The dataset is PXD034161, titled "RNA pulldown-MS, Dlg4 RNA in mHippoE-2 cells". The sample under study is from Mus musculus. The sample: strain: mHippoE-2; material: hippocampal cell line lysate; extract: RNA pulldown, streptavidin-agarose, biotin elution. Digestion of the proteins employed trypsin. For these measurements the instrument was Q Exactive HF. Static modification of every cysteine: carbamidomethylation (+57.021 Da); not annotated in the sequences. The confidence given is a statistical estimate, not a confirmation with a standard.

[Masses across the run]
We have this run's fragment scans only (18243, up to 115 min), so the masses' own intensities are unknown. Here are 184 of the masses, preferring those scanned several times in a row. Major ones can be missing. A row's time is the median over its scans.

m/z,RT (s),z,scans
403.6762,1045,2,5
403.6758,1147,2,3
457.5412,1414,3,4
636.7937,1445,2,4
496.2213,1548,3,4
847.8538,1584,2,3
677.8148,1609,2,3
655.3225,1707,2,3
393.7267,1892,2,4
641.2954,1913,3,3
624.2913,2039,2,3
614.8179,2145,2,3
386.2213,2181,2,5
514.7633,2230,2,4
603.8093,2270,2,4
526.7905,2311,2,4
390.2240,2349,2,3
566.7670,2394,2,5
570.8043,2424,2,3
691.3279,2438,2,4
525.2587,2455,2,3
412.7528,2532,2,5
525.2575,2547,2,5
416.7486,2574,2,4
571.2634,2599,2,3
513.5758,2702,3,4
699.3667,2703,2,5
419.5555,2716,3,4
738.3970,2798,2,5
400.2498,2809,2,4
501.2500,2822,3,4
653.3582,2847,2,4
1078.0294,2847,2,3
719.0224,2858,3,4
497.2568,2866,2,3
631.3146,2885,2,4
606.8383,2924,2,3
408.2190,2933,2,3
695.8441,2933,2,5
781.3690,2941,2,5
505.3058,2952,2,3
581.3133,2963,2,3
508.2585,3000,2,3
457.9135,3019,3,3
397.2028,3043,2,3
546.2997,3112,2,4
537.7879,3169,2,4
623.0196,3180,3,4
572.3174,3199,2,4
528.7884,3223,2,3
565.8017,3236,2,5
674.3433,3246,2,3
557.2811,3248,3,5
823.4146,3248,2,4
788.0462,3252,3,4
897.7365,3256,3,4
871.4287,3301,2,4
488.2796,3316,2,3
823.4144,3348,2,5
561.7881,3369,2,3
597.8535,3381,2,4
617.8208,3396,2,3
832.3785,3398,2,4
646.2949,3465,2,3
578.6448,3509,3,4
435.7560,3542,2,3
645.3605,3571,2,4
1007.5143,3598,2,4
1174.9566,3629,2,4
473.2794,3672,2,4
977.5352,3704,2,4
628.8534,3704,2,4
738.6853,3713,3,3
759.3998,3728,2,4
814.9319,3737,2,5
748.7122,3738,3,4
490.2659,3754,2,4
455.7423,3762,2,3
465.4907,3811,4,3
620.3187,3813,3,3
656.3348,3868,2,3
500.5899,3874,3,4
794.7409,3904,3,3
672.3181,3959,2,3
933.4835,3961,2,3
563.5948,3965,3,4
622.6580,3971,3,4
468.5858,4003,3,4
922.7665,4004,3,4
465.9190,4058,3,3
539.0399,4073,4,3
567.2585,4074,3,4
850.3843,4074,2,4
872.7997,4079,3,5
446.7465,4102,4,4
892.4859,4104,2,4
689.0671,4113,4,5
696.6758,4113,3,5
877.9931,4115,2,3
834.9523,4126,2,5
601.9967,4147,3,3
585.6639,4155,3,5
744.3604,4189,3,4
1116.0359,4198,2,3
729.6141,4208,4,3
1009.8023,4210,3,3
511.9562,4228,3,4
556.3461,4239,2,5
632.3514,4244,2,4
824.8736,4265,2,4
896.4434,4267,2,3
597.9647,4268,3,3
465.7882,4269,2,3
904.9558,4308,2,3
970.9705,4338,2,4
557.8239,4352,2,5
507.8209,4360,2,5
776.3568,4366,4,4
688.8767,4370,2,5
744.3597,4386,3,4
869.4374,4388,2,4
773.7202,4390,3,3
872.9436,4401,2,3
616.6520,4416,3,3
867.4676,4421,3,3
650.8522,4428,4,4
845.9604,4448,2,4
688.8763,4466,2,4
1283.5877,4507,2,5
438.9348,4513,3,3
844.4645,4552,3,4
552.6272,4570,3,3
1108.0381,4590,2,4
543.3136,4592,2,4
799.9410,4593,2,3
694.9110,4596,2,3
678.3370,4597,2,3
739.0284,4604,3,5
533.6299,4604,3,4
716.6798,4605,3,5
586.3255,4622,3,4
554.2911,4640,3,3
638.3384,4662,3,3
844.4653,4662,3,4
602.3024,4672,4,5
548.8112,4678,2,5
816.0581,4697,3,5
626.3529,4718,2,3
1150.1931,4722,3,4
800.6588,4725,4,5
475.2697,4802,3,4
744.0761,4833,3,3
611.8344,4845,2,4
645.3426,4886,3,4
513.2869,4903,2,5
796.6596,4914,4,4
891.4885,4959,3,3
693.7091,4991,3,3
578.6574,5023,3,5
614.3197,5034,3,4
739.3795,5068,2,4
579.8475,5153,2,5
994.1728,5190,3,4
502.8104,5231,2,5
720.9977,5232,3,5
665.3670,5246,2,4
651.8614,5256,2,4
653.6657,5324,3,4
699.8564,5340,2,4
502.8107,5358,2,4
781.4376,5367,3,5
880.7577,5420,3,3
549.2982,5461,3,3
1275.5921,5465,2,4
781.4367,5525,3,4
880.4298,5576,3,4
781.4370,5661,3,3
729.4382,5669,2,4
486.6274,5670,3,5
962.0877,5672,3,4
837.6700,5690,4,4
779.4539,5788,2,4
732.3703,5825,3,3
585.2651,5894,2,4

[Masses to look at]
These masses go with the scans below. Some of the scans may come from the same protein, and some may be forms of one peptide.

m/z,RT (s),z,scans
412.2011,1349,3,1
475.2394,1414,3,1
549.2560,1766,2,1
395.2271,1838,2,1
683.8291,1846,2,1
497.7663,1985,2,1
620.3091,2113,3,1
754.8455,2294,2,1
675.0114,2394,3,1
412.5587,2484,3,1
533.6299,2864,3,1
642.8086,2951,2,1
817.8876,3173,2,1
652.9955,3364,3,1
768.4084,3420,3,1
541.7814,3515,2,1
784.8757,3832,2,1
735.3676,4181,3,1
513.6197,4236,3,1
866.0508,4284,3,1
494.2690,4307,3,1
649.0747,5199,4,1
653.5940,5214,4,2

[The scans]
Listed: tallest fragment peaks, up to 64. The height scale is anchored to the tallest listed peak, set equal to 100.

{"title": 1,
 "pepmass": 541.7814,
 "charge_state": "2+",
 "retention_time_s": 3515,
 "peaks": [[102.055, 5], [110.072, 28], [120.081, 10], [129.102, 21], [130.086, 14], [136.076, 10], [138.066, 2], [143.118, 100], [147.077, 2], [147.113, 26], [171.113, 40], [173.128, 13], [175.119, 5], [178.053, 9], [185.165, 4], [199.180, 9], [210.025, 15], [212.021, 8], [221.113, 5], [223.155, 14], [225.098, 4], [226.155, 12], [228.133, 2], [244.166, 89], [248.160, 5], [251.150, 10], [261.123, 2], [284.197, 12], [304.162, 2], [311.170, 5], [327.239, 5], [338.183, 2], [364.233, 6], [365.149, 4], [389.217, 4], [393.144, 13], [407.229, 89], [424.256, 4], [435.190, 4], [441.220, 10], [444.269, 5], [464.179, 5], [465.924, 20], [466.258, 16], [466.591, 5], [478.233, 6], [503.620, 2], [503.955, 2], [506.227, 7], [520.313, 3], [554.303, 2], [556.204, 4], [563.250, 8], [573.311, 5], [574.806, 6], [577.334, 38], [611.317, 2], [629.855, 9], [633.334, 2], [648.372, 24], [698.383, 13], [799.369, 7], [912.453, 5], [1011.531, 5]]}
Peptide: LGLDNYYPK (high, 98%)
Source protein: Interferon-induced very large GTPase 1 (Gvin1, Q80SU7)
Interpreted peaks: 129.10 is y1-H2O, 130.09 is y1-NH3, 136.08 is immonium Y, 143.12 is a2, 147.11 is y1, 171.11 is b2, 226.16 is y2-H2O, 244.17 is y2, 261.12 is int(YP), 284.20 is b3, 389.22 is y3-H2O, 393.14 is int(DNY), 407.23 is y3, 506.23 is int(LDNY), 556.20 is int(DNYY), 799.37 is y6, 912.45 is y7

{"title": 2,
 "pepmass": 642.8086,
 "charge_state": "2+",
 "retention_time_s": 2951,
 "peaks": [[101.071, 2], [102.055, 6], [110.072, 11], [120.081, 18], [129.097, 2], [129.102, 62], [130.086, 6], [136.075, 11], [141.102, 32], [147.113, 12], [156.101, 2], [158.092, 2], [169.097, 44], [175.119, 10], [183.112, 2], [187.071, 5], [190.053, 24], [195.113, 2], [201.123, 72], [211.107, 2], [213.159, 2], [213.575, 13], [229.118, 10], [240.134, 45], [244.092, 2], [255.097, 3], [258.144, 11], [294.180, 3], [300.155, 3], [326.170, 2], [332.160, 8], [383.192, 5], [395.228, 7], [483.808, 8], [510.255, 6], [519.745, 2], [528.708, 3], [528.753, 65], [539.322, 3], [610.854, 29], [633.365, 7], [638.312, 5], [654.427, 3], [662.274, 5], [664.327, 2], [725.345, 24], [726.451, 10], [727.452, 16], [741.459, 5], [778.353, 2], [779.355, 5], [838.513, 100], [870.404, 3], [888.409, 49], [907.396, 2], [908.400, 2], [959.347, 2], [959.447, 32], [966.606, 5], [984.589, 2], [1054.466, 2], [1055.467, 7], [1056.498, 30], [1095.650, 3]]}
Peptide: DIPAYSQDTFK (high, 99%)
Source protein: Dolichyl-diphosphooligosaccharide--protein glycosyltransferase subunit 1 (Rpn1, Q91YQ5)
Interpreted peaks: 101.07 is immonium Q, 120.08 is immonium F, 129.10 is y1-H2O, 130.09 is y1-NH3, 136.08 is immonium Y, 141.10 is int(PA-CO), 147.11 is y1, 169.10 is int(PA), 201.12 is a2, 211.11 is b2-H2O, 229.12 is b2, 244.09 is int(QD), 294.18 is y2, 326.17 is b3, 332.16 is int(PAY), 395.23 is y3, 510.26 is y4, 519.75 is y9-H2O(2+), 528.75 is y9(2+), 638.31 is y5, 662.27 is int(PAYSQD), 725.35 is y6, 870.40 is y7-H2O, 888.41 is y7, 959.45 is y8, 1056.50 is y9

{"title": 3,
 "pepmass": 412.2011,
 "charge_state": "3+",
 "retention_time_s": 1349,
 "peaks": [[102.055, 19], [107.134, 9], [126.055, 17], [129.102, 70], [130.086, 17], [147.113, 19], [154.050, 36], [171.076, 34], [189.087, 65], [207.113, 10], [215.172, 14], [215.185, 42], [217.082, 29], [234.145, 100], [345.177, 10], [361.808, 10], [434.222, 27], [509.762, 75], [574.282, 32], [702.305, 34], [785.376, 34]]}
Peptide: SEERAEVAESK (high, 99%)
Source protein: Tropomyosin beta chain (Tpm2, P58774)
Interpreted peaks: 102.06 is immonium E, 129.10 is y1-H2O, 130.09 is y1-NH3, 147.11 is y1, 189.09 is a2, 217.08 is b2, 234.15 is y2, 345.18 is y3-H2O, 434.22 is y4, 509.76 is y9(2+), 574.28 is y10(2+), 702.31 is b6

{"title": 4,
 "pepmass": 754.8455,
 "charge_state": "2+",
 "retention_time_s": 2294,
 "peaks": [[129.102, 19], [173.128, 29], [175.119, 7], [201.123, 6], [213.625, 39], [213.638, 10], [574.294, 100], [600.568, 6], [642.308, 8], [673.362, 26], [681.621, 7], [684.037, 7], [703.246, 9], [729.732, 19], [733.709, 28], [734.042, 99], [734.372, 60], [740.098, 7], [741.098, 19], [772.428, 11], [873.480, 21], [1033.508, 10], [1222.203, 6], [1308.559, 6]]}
Peptide: SIDCCTVVPQSSR (high, 99%)
Source protein: Serine protease FAM111A (Fam111a, Q9D2L9)
Interpreted peaks: 173.13 is a2, 175.12 is y1, 201.12 is b2, 574.29 is y5, 673.36 is y6, 772.43 is y7, 873.48 is y8, 1033.51 is y9, 1308.56 is y11

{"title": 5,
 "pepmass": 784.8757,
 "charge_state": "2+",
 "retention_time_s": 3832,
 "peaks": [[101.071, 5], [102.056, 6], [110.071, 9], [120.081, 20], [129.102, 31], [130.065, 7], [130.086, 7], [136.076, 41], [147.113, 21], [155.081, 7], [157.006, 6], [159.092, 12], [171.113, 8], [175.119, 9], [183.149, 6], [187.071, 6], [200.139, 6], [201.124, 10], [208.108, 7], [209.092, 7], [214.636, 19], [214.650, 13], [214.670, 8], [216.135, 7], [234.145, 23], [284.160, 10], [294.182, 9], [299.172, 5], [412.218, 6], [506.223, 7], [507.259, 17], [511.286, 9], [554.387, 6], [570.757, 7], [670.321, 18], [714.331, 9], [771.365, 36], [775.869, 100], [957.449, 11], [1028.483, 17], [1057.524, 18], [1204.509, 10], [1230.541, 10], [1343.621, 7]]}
Peptide: QPLSDAWTYCISK (high, 99%)
Source protein: Kelch domain-containing protein 2 (Klhdc2, Q4G5Y1)
Interpreted peaks: 101.07 is a1, 129.10 is y1-H2O, 130.09 is y1-NH3, 136.08 is immonium Y, 147.11 is y1, 159.09 is immonium W, 187.07 is int(DA), 201.12 is int(LS), 208.11 is b2-H2O, 209.09 is b2-NH3, 216.14 is y2-H2O, 234.15 is y2, 507.26 is y4, 670.32 is y5, 771.37 is y6, 775.87 is precursor-H2O(2+), 957.45 is y7, 1028.48 is y8, 1204.51 is b10-H2O, 1230.54 is y10, 1343.62 is y11

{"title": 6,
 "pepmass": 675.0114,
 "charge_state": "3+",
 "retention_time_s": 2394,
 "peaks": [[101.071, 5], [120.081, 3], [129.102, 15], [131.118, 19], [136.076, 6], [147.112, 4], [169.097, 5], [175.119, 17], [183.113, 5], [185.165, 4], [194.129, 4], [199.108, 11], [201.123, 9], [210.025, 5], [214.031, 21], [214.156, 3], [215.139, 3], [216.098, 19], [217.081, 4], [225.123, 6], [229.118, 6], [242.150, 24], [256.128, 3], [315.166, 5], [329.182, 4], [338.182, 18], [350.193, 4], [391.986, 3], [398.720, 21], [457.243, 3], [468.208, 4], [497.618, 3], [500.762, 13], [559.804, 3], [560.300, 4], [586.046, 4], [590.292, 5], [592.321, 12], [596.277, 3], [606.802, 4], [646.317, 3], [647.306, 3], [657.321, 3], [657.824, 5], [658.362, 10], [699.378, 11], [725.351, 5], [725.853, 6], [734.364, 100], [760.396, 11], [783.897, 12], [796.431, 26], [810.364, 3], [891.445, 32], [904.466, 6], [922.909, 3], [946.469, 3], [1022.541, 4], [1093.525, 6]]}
Peptide: LQSQVPGTPDAGVDTPERR (high, 99%)
Source protein: Zinc finger CCCH-type with G patch domain-containing protein (Zgpat, Q8VDM1)
Interpreted peaks: 101.07 is immonium Q, 175.12 is y1, 199.11 is int(TP), 214.16 is a2, 216.10 is int(QS), 217.08 is int(DT), 225.12 is b2-NH3, 242.15 is b2, 256.13 is int(PGT), 315.17 is int(SQV), 329.18 is b3, 457.24 is b4, 468.21 is int(PGTPD), 500.76 is y9(2+), 606.80 is y11(2+), 657.32 is y12(2+), 657.82 is y12(2+) M+1, 658.36 is y5, 725.35 is y14-H2O(2+), 725.85 is y14-NH3(2+), 734.36 is y14(2+), 783.90 is y15(2+), 891.45 is y17(2+), 946.47 is y18-H2O(2+)

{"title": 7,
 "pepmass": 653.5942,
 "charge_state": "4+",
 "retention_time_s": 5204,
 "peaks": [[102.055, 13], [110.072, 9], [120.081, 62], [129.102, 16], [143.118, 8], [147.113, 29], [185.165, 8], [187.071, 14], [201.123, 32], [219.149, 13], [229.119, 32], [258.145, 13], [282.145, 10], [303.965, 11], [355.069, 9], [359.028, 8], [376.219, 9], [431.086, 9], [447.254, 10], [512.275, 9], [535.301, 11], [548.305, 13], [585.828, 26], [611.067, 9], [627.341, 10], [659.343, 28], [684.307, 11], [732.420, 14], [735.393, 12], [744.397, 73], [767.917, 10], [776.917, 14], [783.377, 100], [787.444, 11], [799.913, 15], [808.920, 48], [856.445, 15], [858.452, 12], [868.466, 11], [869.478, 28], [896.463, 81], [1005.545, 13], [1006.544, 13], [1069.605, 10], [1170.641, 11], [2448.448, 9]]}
Peptide: VIHDNFGIVEGLM[+15.9949]TTVHAITATQK (high, 99%)
Source protein: Glyceraldehyde-3-phosphate dehydrogenase (Gapdh, P16858)
Interpreted peaks: 102.06 is immonium E, 110.07 is immonium H, 120.08 is immonium F, 129.10 is y1-H2O, 147.11 is y1, 185.17 is a2, 187.07 is int(EG), 201.12 is int(TV), 229.12 is int(VE), 258.15 is y2-NH3, 376.22 is y3, 447.25 is y4, 535.30 is y10(2+), 548.31 is y5, 585.83 is y11(2+), 627.34 is y12-CH4SO(2+), 659.34 is y12(2+), 732.42 is y7, 735.39 is y14-H2O(2+), 744.40 is y14(2+), 776.92 is y15-CH4SO(2+), 783.38 is b7, 799.91 is y15-H2O(2+), 808.92 is y15(2+), 858.45 is y16(2+), 868.47 is a8, 869.48 is y8, 896.46 is b8, 1069.61 is y10, 1170.64 is y11

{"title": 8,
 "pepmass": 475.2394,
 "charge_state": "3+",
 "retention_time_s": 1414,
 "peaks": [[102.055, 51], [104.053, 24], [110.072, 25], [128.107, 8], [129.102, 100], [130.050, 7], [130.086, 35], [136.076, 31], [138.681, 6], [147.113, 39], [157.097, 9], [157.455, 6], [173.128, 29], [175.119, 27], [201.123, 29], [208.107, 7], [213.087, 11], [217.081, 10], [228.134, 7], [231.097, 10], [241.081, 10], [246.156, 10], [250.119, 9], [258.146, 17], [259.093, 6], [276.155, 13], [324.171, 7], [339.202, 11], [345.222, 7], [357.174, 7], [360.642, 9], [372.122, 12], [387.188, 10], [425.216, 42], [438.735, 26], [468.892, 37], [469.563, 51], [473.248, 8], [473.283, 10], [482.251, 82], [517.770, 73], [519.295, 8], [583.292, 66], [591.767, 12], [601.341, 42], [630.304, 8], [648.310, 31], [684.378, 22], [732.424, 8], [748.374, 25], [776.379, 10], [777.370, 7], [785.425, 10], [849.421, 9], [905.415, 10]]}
Peptide: KLNYEENKEEK (high, 99%)
Source protein: Structural maintenance of chromosomes protein 2 (Smc2, Q8CG48)
Interpreted peaks: 102.06 is immonium E, 129.10 is y1-H2O, 130.09 is y1-NH3, 136.08 is immonium Y, 147.11 is y1, 258.15 is y2-H2O, 276.16 is y2, 324.17 is y5(2+), 339.20 is b3-NH3, 387.19 is y3-H2O, 469.56 is precursor-NH3(3+), 519.30 is b4, 591.77 is y9(2+), 630.30 is y5-NH3, 648.31 is y10(2+), 776.38 is y6, 905.42 is y7

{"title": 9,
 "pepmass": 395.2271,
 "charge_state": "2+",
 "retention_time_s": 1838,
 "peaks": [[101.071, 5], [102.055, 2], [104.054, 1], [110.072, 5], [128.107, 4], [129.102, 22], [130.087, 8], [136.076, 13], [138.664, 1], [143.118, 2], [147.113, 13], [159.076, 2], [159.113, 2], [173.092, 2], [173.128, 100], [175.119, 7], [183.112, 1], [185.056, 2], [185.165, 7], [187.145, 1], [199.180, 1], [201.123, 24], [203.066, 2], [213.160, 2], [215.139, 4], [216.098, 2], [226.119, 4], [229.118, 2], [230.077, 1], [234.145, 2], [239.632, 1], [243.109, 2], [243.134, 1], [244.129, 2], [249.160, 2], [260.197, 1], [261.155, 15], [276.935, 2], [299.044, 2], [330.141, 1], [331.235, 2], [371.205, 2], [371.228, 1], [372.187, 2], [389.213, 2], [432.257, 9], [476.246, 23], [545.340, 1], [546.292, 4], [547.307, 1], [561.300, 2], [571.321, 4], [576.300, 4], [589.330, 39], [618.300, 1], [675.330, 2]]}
Peptide: SLLSQNK (high, 98%)
Source protein: E3 ubiquitin-protein ligase listerin (Ltn1, Q6A009)
Interpreted peaks: 101.07 is immonium Q, 129.10 is y1-H2O, 130.09 is y1-NH3, 147.11 is y1, 173.13 is a2, 183.11 is b2-H2O, 201.12 is b2, 216.10 is int(SQ), 243.11 is int(QN), 244.13 is y2-NH3, 261.16 is y2, 330.14 is int(SQN), 371.21 is y3-H2O, 372.19 is y3-NH3, 389.21 is y3, 476.25 is y4, 571.32 is y5-H2O, 589.33 is y5

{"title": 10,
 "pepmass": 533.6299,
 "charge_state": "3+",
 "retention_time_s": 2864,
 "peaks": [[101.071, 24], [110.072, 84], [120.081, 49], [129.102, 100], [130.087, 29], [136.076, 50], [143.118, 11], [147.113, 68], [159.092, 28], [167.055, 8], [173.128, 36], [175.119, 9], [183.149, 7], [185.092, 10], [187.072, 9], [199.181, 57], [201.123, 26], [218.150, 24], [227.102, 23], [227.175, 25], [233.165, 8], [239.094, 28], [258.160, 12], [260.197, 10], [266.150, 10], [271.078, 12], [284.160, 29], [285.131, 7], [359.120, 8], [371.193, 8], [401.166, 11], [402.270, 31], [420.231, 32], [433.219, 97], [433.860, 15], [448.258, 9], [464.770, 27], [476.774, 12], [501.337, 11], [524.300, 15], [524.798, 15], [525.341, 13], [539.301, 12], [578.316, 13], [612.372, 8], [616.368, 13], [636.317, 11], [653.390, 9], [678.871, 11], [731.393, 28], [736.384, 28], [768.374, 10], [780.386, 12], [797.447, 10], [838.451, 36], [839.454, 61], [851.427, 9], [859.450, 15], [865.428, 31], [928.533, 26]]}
Peptide: no peptide assigned

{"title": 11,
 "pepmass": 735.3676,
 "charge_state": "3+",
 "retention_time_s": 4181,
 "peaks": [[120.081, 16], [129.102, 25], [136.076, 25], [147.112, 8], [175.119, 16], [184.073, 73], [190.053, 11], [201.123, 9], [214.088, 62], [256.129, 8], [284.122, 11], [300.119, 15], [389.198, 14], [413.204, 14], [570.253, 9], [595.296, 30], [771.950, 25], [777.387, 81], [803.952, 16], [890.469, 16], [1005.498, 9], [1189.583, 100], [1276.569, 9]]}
Peptide: DSVGAASVNLTPSDLPQDVYR (fairly high, 90%)
Source protein: DNA-directed RNA polymerase, mitochondrial (Polrmt, Q8BKF1)
Interpreted peaks: 136.08 is immonium Y, 175.12 is y1, 284.12 is b3-H2O, 300.12 is int(PSD), 389.20 is y6(2+), 413.20 is int(PSDL), 570.25 is b7-H2O, 595.30 is y10(2+), 777.39 is y6, 890.47 is y7, 1005.50 is y8, 1189.58 is y10

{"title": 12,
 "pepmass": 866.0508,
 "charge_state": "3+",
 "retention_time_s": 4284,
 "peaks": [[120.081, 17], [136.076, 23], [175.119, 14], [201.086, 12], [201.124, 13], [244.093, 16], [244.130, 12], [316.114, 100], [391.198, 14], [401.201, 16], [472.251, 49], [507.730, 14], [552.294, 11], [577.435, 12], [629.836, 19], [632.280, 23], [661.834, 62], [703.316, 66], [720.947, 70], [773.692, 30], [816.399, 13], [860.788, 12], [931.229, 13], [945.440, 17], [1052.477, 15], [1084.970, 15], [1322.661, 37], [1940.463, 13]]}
Peptide: AEDLPGPAFENYEAM[+15.9949]ELACPAER (fairly high, 90%)
Source protein: Kelch domain-containing protein 2 (Klhdc2, Q4G5Y1)
Interpreted peaks: 120.08 is immonium F, 136.08 is immonium Y, 175.12 is y1, 201.09 is b2, 244.09 is int(EN), 316.11 is b3, 472.25 is y4, 632.28 is y5, 703.32 is y6, 816.40 is y7, 945.44 is y8

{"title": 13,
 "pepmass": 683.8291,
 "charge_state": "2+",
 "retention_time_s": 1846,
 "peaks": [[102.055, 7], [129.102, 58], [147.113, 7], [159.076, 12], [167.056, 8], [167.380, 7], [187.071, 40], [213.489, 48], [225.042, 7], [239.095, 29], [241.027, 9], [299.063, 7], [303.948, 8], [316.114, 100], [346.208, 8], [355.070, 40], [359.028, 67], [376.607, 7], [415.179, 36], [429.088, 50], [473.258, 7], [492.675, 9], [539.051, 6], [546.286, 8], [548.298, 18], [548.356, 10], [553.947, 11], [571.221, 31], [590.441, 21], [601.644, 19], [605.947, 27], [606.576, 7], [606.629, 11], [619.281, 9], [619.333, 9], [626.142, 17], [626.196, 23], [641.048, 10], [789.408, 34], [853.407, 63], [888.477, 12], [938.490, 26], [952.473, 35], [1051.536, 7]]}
Peptide: DAEVVGM[+15.9949]TTTGAAK (high, 99%)
Source protein: NFX1-type zinc finger-containing protein 1 (Znfx1, Q8R151)
Interpreted peaks: 102.06 is immonium E, 129.10 is y1-H2O, 147.11 is y1, 159.08 is a2, 187.07 is b2, 316.11 is b3, 346.21 is y4, 415.18 is b4, 548.30 is y6, 789.41 is y9-CH4SO, 853.41 is y9, 888.48 is y10-CH4SO, 952.47 is y10, 1051.54 is y11

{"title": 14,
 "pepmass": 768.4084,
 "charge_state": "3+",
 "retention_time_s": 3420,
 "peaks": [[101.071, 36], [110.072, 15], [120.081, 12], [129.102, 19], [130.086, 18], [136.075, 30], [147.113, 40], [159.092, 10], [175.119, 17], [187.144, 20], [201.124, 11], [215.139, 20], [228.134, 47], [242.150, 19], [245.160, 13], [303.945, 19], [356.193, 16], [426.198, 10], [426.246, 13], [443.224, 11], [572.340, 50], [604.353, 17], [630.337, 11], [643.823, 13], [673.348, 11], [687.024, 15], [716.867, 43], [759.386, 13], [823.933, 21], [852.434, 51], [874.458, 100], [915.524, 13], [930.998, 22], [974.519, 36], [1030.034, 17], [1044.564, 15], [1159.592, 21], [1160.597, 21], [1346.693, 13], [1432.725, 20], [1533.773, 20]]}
Peptide: GGLQSITLTSSVDESQKPNTLK (high, 99%)
Source protein: DNA-directed RNA polymerase, mitochondrial (Polrmt, Q8BKF1)
Interpreted peaks: 101.07 is immonium Q, 129.10 is y1-H2O, 130.09 is y1-NH3, 147.11 is y1, 187.14 is int(IT-CO), 201.12 is int(SI), 215.14 is int(IT), 228.13 is b3, 242.15 is int(LQ), 356.19 is b4, 426.20 is b5-NH3, 443.22 is b5, 572.34 is y5, 673.35 is y12(2+), 716.87 is y13(2+), 823.93 is y15(2+), 874.46 is y16(2+), 915.52 is y8, 931.00 is y17(2+), 974.52 is y18(2+), 1030.03 is y19-NH3(2+), 1044.56 is y9, 1159.59 is y10, 1160.60 is y10 M+1, 1432.73 is y13, 1533.77 is y14

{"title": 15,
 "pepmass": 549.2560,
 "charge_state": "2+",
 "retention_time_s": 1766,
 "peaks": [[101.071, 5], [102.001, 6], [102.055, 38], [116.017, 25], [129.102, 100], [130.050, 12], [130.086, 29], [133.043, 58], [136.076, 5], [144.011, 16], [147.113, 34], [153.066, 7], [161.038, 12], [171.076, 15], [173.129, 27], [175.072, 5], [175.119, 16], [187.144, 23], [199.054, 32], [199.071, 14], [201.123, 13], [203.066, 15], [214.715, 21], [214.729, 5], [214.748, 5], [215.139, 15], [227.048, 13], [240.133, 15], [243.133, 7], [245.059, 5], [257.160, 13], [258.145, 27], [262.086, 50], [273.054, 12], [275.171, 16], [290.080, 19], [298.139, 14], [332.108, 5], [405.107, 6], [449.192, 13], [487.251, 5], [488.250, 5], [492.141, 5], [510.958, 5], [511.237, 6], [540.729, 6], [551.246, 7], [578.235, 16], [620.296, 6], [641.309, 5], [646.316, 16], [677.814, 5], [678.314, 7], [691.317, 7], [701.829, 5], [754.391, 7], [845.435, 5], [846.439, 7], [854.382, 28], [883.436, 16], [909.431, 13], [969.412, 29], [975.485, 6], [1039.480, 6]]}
Peptide: KDYLEGCGR (fairly high, 90%)
Source protein: Phostensin (Ppp1r18, Q8BQ30)
Interpreted peaks: 102.06 is immonium E, 133.04 is immonium C(cam), 136.08 is immonium Y, 175.12 is y1, 449.19 is y4, 578.24 is y5, 691.32 is y6, 854.38 is y7, 969.41 is y8

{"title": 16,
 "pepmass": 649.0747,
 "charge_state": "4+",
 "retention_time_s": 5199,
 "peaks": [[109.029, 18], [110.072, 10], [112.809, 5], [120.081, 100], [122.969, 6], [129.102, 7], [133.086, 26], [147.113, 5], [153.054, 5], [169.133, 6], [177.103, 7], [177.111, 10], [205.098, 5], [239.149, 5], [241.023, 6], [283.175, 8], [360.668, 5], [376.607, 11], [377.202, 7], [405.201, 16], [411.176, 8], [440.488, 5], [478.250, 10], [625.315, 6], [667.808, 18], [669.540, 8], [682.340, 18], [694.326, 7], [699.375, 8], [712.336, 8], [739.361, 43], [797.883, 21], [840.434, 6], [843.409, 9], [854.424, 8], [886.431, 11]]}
Peptide: SWHSLTPVSSDHLFLFGGFTTEK (high, 99%)
Source protein: Kelch domain-containing protein 2 (Klhdc2, Q4G5Y1)
Interpreted peaks: 110.07 is immonium H, 120.08 is immonium F, 129.10 is y1-H2O, 147.11 is y1, 177.10 is int(FG-CO), 205.10 is int(FG), 377.20 is y3, 405.20 is b7(2+), 411.18 is b3, 478.25 is y4, 625.32 is y5, 667.81 is b12(2+), 682.34 is y6, 694.33 is b6-H2O, 712.34 is b6, 739.36 is y7, 797.88 is b14(2+), 843.41 is y15(2+), 854.42 is b15(2+), 886.43 is y8

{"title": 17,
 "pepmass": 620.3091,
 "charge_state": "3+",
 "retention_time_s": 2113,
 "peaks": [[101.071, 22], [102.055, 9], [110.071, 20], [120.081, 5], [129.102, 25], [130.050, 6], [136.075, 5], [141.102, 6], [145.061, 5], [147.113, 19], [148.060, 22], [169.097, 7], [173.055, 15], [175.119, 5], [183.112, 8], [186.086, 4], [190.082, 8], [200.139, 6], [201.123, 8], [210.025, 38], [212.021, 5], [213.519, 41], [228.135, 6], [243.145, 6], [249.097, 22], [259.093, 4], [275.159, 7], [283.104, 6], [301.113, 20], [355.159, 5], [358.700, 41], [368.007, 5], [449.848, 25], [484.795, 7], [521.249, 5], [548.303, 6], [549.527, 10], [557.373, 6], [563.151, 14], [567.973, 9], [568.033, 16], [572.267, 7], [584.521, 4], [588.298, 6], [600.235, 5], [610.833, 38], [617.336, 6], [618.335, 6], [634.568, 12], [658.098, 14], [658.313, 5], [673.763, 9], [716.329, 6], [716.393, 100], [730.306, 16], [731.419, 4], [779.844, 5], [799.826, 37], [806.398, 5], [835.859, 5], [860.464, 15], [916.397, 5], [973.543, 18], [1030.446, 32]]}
Peptide: NKEQSAEENIPASSLNK (fairly high, 90%)
Source protein: Integrator complex subunit 6 (Ints6, Q6PCM2)
Interpreted peaks: 101.07 is immonium Q, 102.06 is immonium E, 129.10 is y1-H2O, 147.11 is y1, 243.15 is b2, 355.16 is b3-NH3, 358.70 is y7(2+), 548.30 is y5, 572.27 is b10(2+), 658.31 is b6, 716.39 is y7, 916.40 is b8, 1030.45 is b9

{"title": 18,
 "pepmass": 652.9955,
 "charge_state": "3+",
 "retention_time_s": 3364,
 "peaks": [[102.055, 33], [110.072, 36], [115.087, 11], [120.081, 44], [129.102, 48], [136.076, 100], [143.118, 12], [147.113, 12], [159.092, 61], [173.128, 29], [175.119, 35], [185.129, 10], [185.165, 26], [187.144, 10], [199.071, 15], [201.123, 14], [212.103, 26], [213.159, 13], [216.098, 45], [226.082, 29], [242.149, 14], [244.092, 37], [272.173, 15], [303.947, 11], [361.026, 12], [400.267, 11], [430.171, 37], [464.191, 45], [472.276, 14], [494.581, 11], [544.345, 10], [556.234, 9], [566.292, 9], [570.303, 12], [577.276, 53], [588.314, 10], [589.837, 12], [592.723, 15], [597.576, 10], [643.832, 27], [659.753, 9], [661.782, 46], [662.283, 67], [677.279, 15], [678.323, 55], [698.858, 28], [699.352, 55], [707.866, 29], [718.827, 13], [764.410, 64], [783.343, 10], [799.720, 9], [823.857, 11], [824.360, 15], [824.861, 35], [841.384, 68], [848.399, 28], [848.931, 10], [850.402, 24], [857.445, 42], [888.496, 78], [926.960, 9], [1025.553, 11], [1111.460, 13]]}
Peptide: NEWIQFNHPYVEKPR (high, 99%)
Source protein: Kelch domain-containing protein 2 (Klhdc2, Q4G5Y1)
Interpreted peaks: 102.06 is immonium E, 110.07 is immonium H, 120.08 is immonium F, 136.08 is immonium Y, 159.09 is immonium W, 175.12 is y1, 216.10 is a2, 226.08 is b2-H2O, 242.15 is int(IQ), 244.09 is b2, 272.17 is y2, 400.27 is y3, 430.17 is b3, 570.30 is y9(2+), 643.83 is y10(2+), 698.86 is y11-H2O(2+), 699.35 is y11-NH3(2+), 707.87 is y11(2+), 764.41 is y12(2+), 848.93 is y13-NH3(2+), 857.45 is y13(2+), 888.50 is y7, 1025.55 is y8
Probable co-eluting peptide: M[+15.9949]YSHPLHNDPNLETVYTLCER (4+, m/z 652.05): 464.19 is y3, 577.28 is y4, 678.32 is y5, 841.38 is y6, 1111.46 is b9

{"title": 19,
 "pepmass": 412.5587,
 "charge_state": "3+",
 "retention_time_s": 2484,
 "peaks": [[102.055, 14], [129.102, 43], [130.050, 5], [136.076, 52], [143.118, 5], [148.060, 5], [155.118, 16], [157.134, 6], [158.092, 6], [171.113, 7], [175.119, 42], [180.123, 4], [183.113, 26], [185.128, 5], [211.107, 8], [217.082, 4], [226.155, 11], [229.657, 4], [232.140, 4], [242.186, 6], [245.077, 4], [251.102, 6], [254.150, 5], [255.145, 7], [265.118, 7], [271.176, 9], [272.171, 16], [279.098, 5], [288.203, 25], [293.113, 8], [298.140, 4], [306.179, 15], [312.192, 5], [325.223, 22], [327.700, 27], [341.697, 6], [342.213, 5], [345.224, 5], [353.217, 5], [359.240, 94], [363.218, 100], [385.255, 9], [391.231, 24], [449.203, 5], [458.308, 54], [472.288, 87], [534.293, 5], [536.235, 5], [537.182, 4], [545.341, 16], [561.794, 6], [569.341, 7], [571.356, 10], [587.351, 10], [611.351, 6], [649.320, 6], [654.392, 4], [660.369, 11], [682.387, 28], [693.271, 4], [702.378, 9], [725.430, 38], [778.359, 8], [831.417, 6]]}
Peptide: NMLFQGSVALR (fairly high, 95%)
Source protein: ARHGAP20 PH domain-containing protein (1700003H04Rik, Q9D4E1)
Interpreted peaks: 158.09 is y1-NH3, 175.12 is y1, 180.12 is y3(2+), 229.66 is y4(2+), 271.18 is y2-NH3, 288.20 is y2, 342.21 is y3-NH3, 359.24 is y3, 458.31 is y4, 545.34 is y5, 778.36 is b7

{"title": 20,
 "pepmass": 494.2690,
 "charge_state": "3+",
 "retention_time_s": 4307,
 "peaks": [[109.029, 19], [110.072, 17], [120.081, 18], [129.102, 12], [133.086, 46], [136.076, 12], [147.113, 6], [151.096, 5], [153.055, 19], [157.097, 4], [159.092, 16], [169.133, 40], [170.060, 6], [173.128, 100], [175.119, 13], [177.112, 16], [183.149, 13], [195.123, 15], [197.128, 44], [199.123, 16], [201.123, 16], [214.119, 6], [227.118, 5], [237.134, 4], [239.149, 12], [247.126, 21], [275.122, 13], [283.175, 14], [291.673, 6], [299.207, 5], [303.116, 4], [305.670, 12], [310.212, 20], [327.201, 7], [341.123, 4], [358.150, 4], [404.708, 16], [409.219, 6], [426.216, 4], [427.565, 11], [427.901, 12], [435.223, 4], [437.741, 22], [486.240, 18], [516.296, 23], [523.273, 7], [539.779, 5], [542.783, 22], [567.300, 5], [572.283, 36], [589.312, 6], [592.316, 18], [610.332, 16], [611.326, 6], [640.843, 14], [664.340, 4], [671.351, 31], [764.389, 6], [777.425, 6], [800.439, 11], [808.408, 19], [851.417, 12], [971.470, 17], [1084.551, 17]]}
Peptide: SIPVLYHVYSFR (high, 99%)
Source protein: DNA-directed RNA polymerase, mitochondrial (Polrmt, Q8BKF1)
Interpreted peaks: 110.07 is immonium H, 120.08 is immonium F, 136.08 is immonium Y, 169.13 is int(PV-CO), 173.13 is a2, 175.12 is y1, 197.13 is int(PV), 201.12 is b2, 237.13 is int(HV), 310.21 is int(IPV), 404.71 is y6(2+), 409.22 is y3, 427.57 is y10(3+), 427.90 is y10(3+) M+1, 486.24 is y7(2+), 542.78 is y8(2+), 572.28 is y4, 592.32 is y9(2+), 610.33 is int(PVLYH), 640.84 is y10(2+), 671.35 is y5, 808.41 is y6, 971.47 is y7, 1084.55 is y8

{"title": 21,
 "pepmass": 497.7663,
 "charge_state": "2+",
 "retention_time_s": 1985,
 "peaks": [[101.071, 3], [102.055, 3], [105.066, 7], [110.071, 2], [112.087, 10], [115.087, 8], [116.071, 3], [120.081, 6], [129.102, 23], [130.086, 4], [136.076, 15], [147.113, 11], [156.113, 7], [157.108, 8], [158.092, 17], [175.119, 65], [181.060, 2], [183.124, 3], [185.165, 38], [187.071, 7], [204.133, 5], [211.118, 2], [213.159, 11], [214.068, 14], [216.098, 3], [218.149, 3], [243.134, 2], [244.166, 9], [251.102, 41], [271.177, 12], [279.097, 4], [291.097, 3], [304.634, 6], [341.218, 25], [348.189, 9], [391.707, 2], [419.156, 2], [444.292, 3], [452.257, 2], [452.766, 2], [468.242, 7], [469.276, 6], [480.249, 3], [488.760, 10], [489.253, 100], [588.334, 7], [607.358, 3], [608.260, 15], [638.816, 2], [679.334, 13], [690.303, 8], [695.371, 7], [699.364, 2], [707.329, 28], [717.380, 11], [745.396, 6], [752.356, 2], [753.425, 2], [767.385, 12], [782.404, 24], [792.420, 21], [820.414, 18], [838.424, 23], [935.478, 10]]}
Peptide: RACYGVLR (high, 99%)
Source protein: Small ribosomal subunit protein uS3 (Rps3, P62908)
Interpreted peaks: 112.09 is immonium R-NH3, 136.08 is immonium Y, 157.11 is y1-H2O, 158.09 is y1-NH3, 175.12 is y1, 185.17 is int(VL-CO), 211.12 is b2-NH3, 213.16 is int(VL), 271.18 is y2-NH3, 304.63 is b5(2+), 444.29 is y4, 488.76 is precursor-H2O(2+), 489.25 is precursor-NH3(2+), 607.36 is y5, 608.26 is b5, 679.33 is a6, 690.30 is b6-NH3, 707.33 is b6, 767.39 is y6, 792.42 is a7, 820.41 is b7, 838.42 is y7

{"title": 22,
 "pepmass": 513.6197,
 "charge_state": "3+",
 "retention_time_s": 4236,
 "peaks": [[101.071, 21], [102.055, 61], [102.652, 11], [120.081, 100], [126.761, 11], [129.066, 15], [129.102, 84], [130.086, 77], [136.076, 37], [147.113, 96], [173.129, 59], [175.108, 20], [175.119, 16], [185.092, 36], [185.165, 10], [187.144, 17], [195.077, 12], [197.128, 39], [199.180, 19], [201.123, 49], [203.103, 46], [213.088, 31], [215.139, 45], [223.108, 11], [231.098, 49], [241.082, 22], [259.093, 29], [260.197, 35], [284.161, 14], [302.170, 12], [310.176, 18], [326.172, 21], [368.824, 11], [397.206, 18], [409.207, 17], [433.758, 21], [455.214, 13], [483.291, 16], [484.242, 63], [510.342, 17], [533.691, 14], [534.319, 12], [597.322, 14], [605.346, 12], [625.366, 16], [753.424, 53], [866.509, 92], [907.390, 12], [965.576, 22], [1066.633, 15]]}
Peptide: EEITTVLQDHLLK (high, 99%)
Source protein: E3 ubiquitin-protein ligase listerin (Ltn1, Q6A009)
Interpreted peaks: 101.07 is immonium Q, 102.06 is a1, 129.10 is y1-H2O, 130.09 is y1-NH3, 147.11 is y1, 173.13 is int(TV-CO), 175.11 is int(TT-CO), 185.09 is int(TT-H2O), 187.14 is y3(2+), 197.13 is int(IT-H2O), 201.12 is int(TV), 203.10 is int(TT), 215.14 is int(IT), 231.10 is a2, 241.08 is b2-H2O, 259.09 is b2, 260.20 is y2, 284.16 is int(TTV-H2O), 302.17 is int(TTV), 433.76 is y7(2+), 455.21 is b4-H2O, 483.29 is y8(2+), 510.34 is y4, 625.37 is y5, 753.42 is y6, 866.51 is y7, 965.58 is y8, 1066.63 is y9

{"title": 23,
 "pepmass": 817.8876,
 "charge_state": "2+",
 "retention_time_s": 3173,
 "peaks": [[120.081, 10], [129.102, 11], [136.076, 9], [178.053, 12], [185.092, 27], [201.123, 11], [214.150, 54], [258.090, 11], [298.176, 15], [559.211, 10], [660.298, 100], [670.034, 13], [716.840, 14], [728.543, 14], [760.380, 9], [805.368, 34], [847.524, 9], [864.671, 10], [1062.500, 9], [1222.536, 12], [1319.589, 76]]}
Peptide: TTLPCSGLGISDEER (fairly high, 90%)
Source protein: NFX1-type zinc finger-containing protein 1 (Znfx1, Q8R151)
Interpreted peaks: 185.09 is b2-H2O, 201.12 is int(IS), 258.09 is int(PC), 298.18 is b3-H2O, 660.30 is b6, 716.84 is y13(2+), 805.37 is y7, 1062.50 is y10, 1222.54 is y11, 1319.59 is y12

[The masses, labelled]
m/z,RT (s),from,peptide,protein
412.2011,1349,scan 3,SEERAEVAESK,Tpm2
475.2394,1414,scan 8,KLNYEENKEEK,Smc2
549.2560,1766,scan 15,KDYLEGCGR,Ppp1r18
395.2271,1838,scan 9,SLLSQNK,Ltn1
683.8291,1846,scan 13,DAEVVGM[+15.9949]TTTGAAK,Znfx1
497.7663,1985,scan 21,RACYGVLR,Rps3
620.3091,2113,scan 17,NKEQSAEENIPASSLNK,Ints6
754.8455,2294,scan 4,SIDCCTVVPQSSR,Fam111a
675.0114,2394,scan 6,LQSQVPGTPDAGVDTPERR,Zgpat
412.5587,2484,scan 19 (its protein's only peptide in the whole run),NMLFQGSVALR,ARHGAP20 PH domain-containing protein (Q9D4E1) (rests on one peptide)
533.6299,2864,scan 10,unassigned,-
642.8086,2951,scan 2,DIPAYSQDTFK,Rpn1
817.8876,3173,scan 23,TTLPCSGLGISDEER,Znfx1
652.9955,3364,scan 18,NEWIQFNHPYVEKPR,Klhdc2
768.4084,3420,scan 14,GGLQSITLTSSVDESQKPNTLK,Polrmt
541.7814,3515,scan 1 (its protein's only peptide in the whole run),LGLDNYYPK,Gvin1 (rests on one peptide)
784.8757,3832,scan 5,QPLSDAWTYCISK,Klhdc2
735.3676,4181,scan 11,DSVGAASVNLTPSDLPQDVYR,Polrmt
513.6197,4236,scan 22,EEITTVLQDHLLK,Ltn1
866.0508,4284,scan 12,AEDLPGPAFENYEAM[+15.9949]ELACPAER,Klhdc2
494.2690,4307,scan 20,SIPVLYHVYSFR,Polrmt
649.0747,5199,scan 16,SWHSLTPVSSDHLFLFGGFTTEK,Klhdc2
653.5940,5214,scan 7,VIHDNFGIVEGLM[+15.9949]TTVHAITATQK,Gapdh

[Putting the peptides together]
- Scans 5, 12, 16 and 18: 4 peptides of Kelch domain-containing protein 2 (Klhdc2, Q4G5Y1). These scans cover residues 10-32 and 269-319 of its 406 residues.
- Scans 9 and 22: 2 peptides of E3 ubiquitin-protein ligase listerin (Ltn1, Q6A009). These scans cover residues 188-200 and 253-259 of its 1767 residues.
- Scans 11, 14 and 20: 3 peptides of DNA-directed RNA polymerase, mitochondrial (Polrmt, Q8BKF1). These scans cover residues 573-584, 908-928 and 1063-1084 of its 1207 residues.
- Scans 13 and 23: 2 peptides of NFX1-type zinc finger-containing protein 1 (Znfx1, Q8R151). These scans cover residues 970-983 and 1809-1823 of its 1909 residues.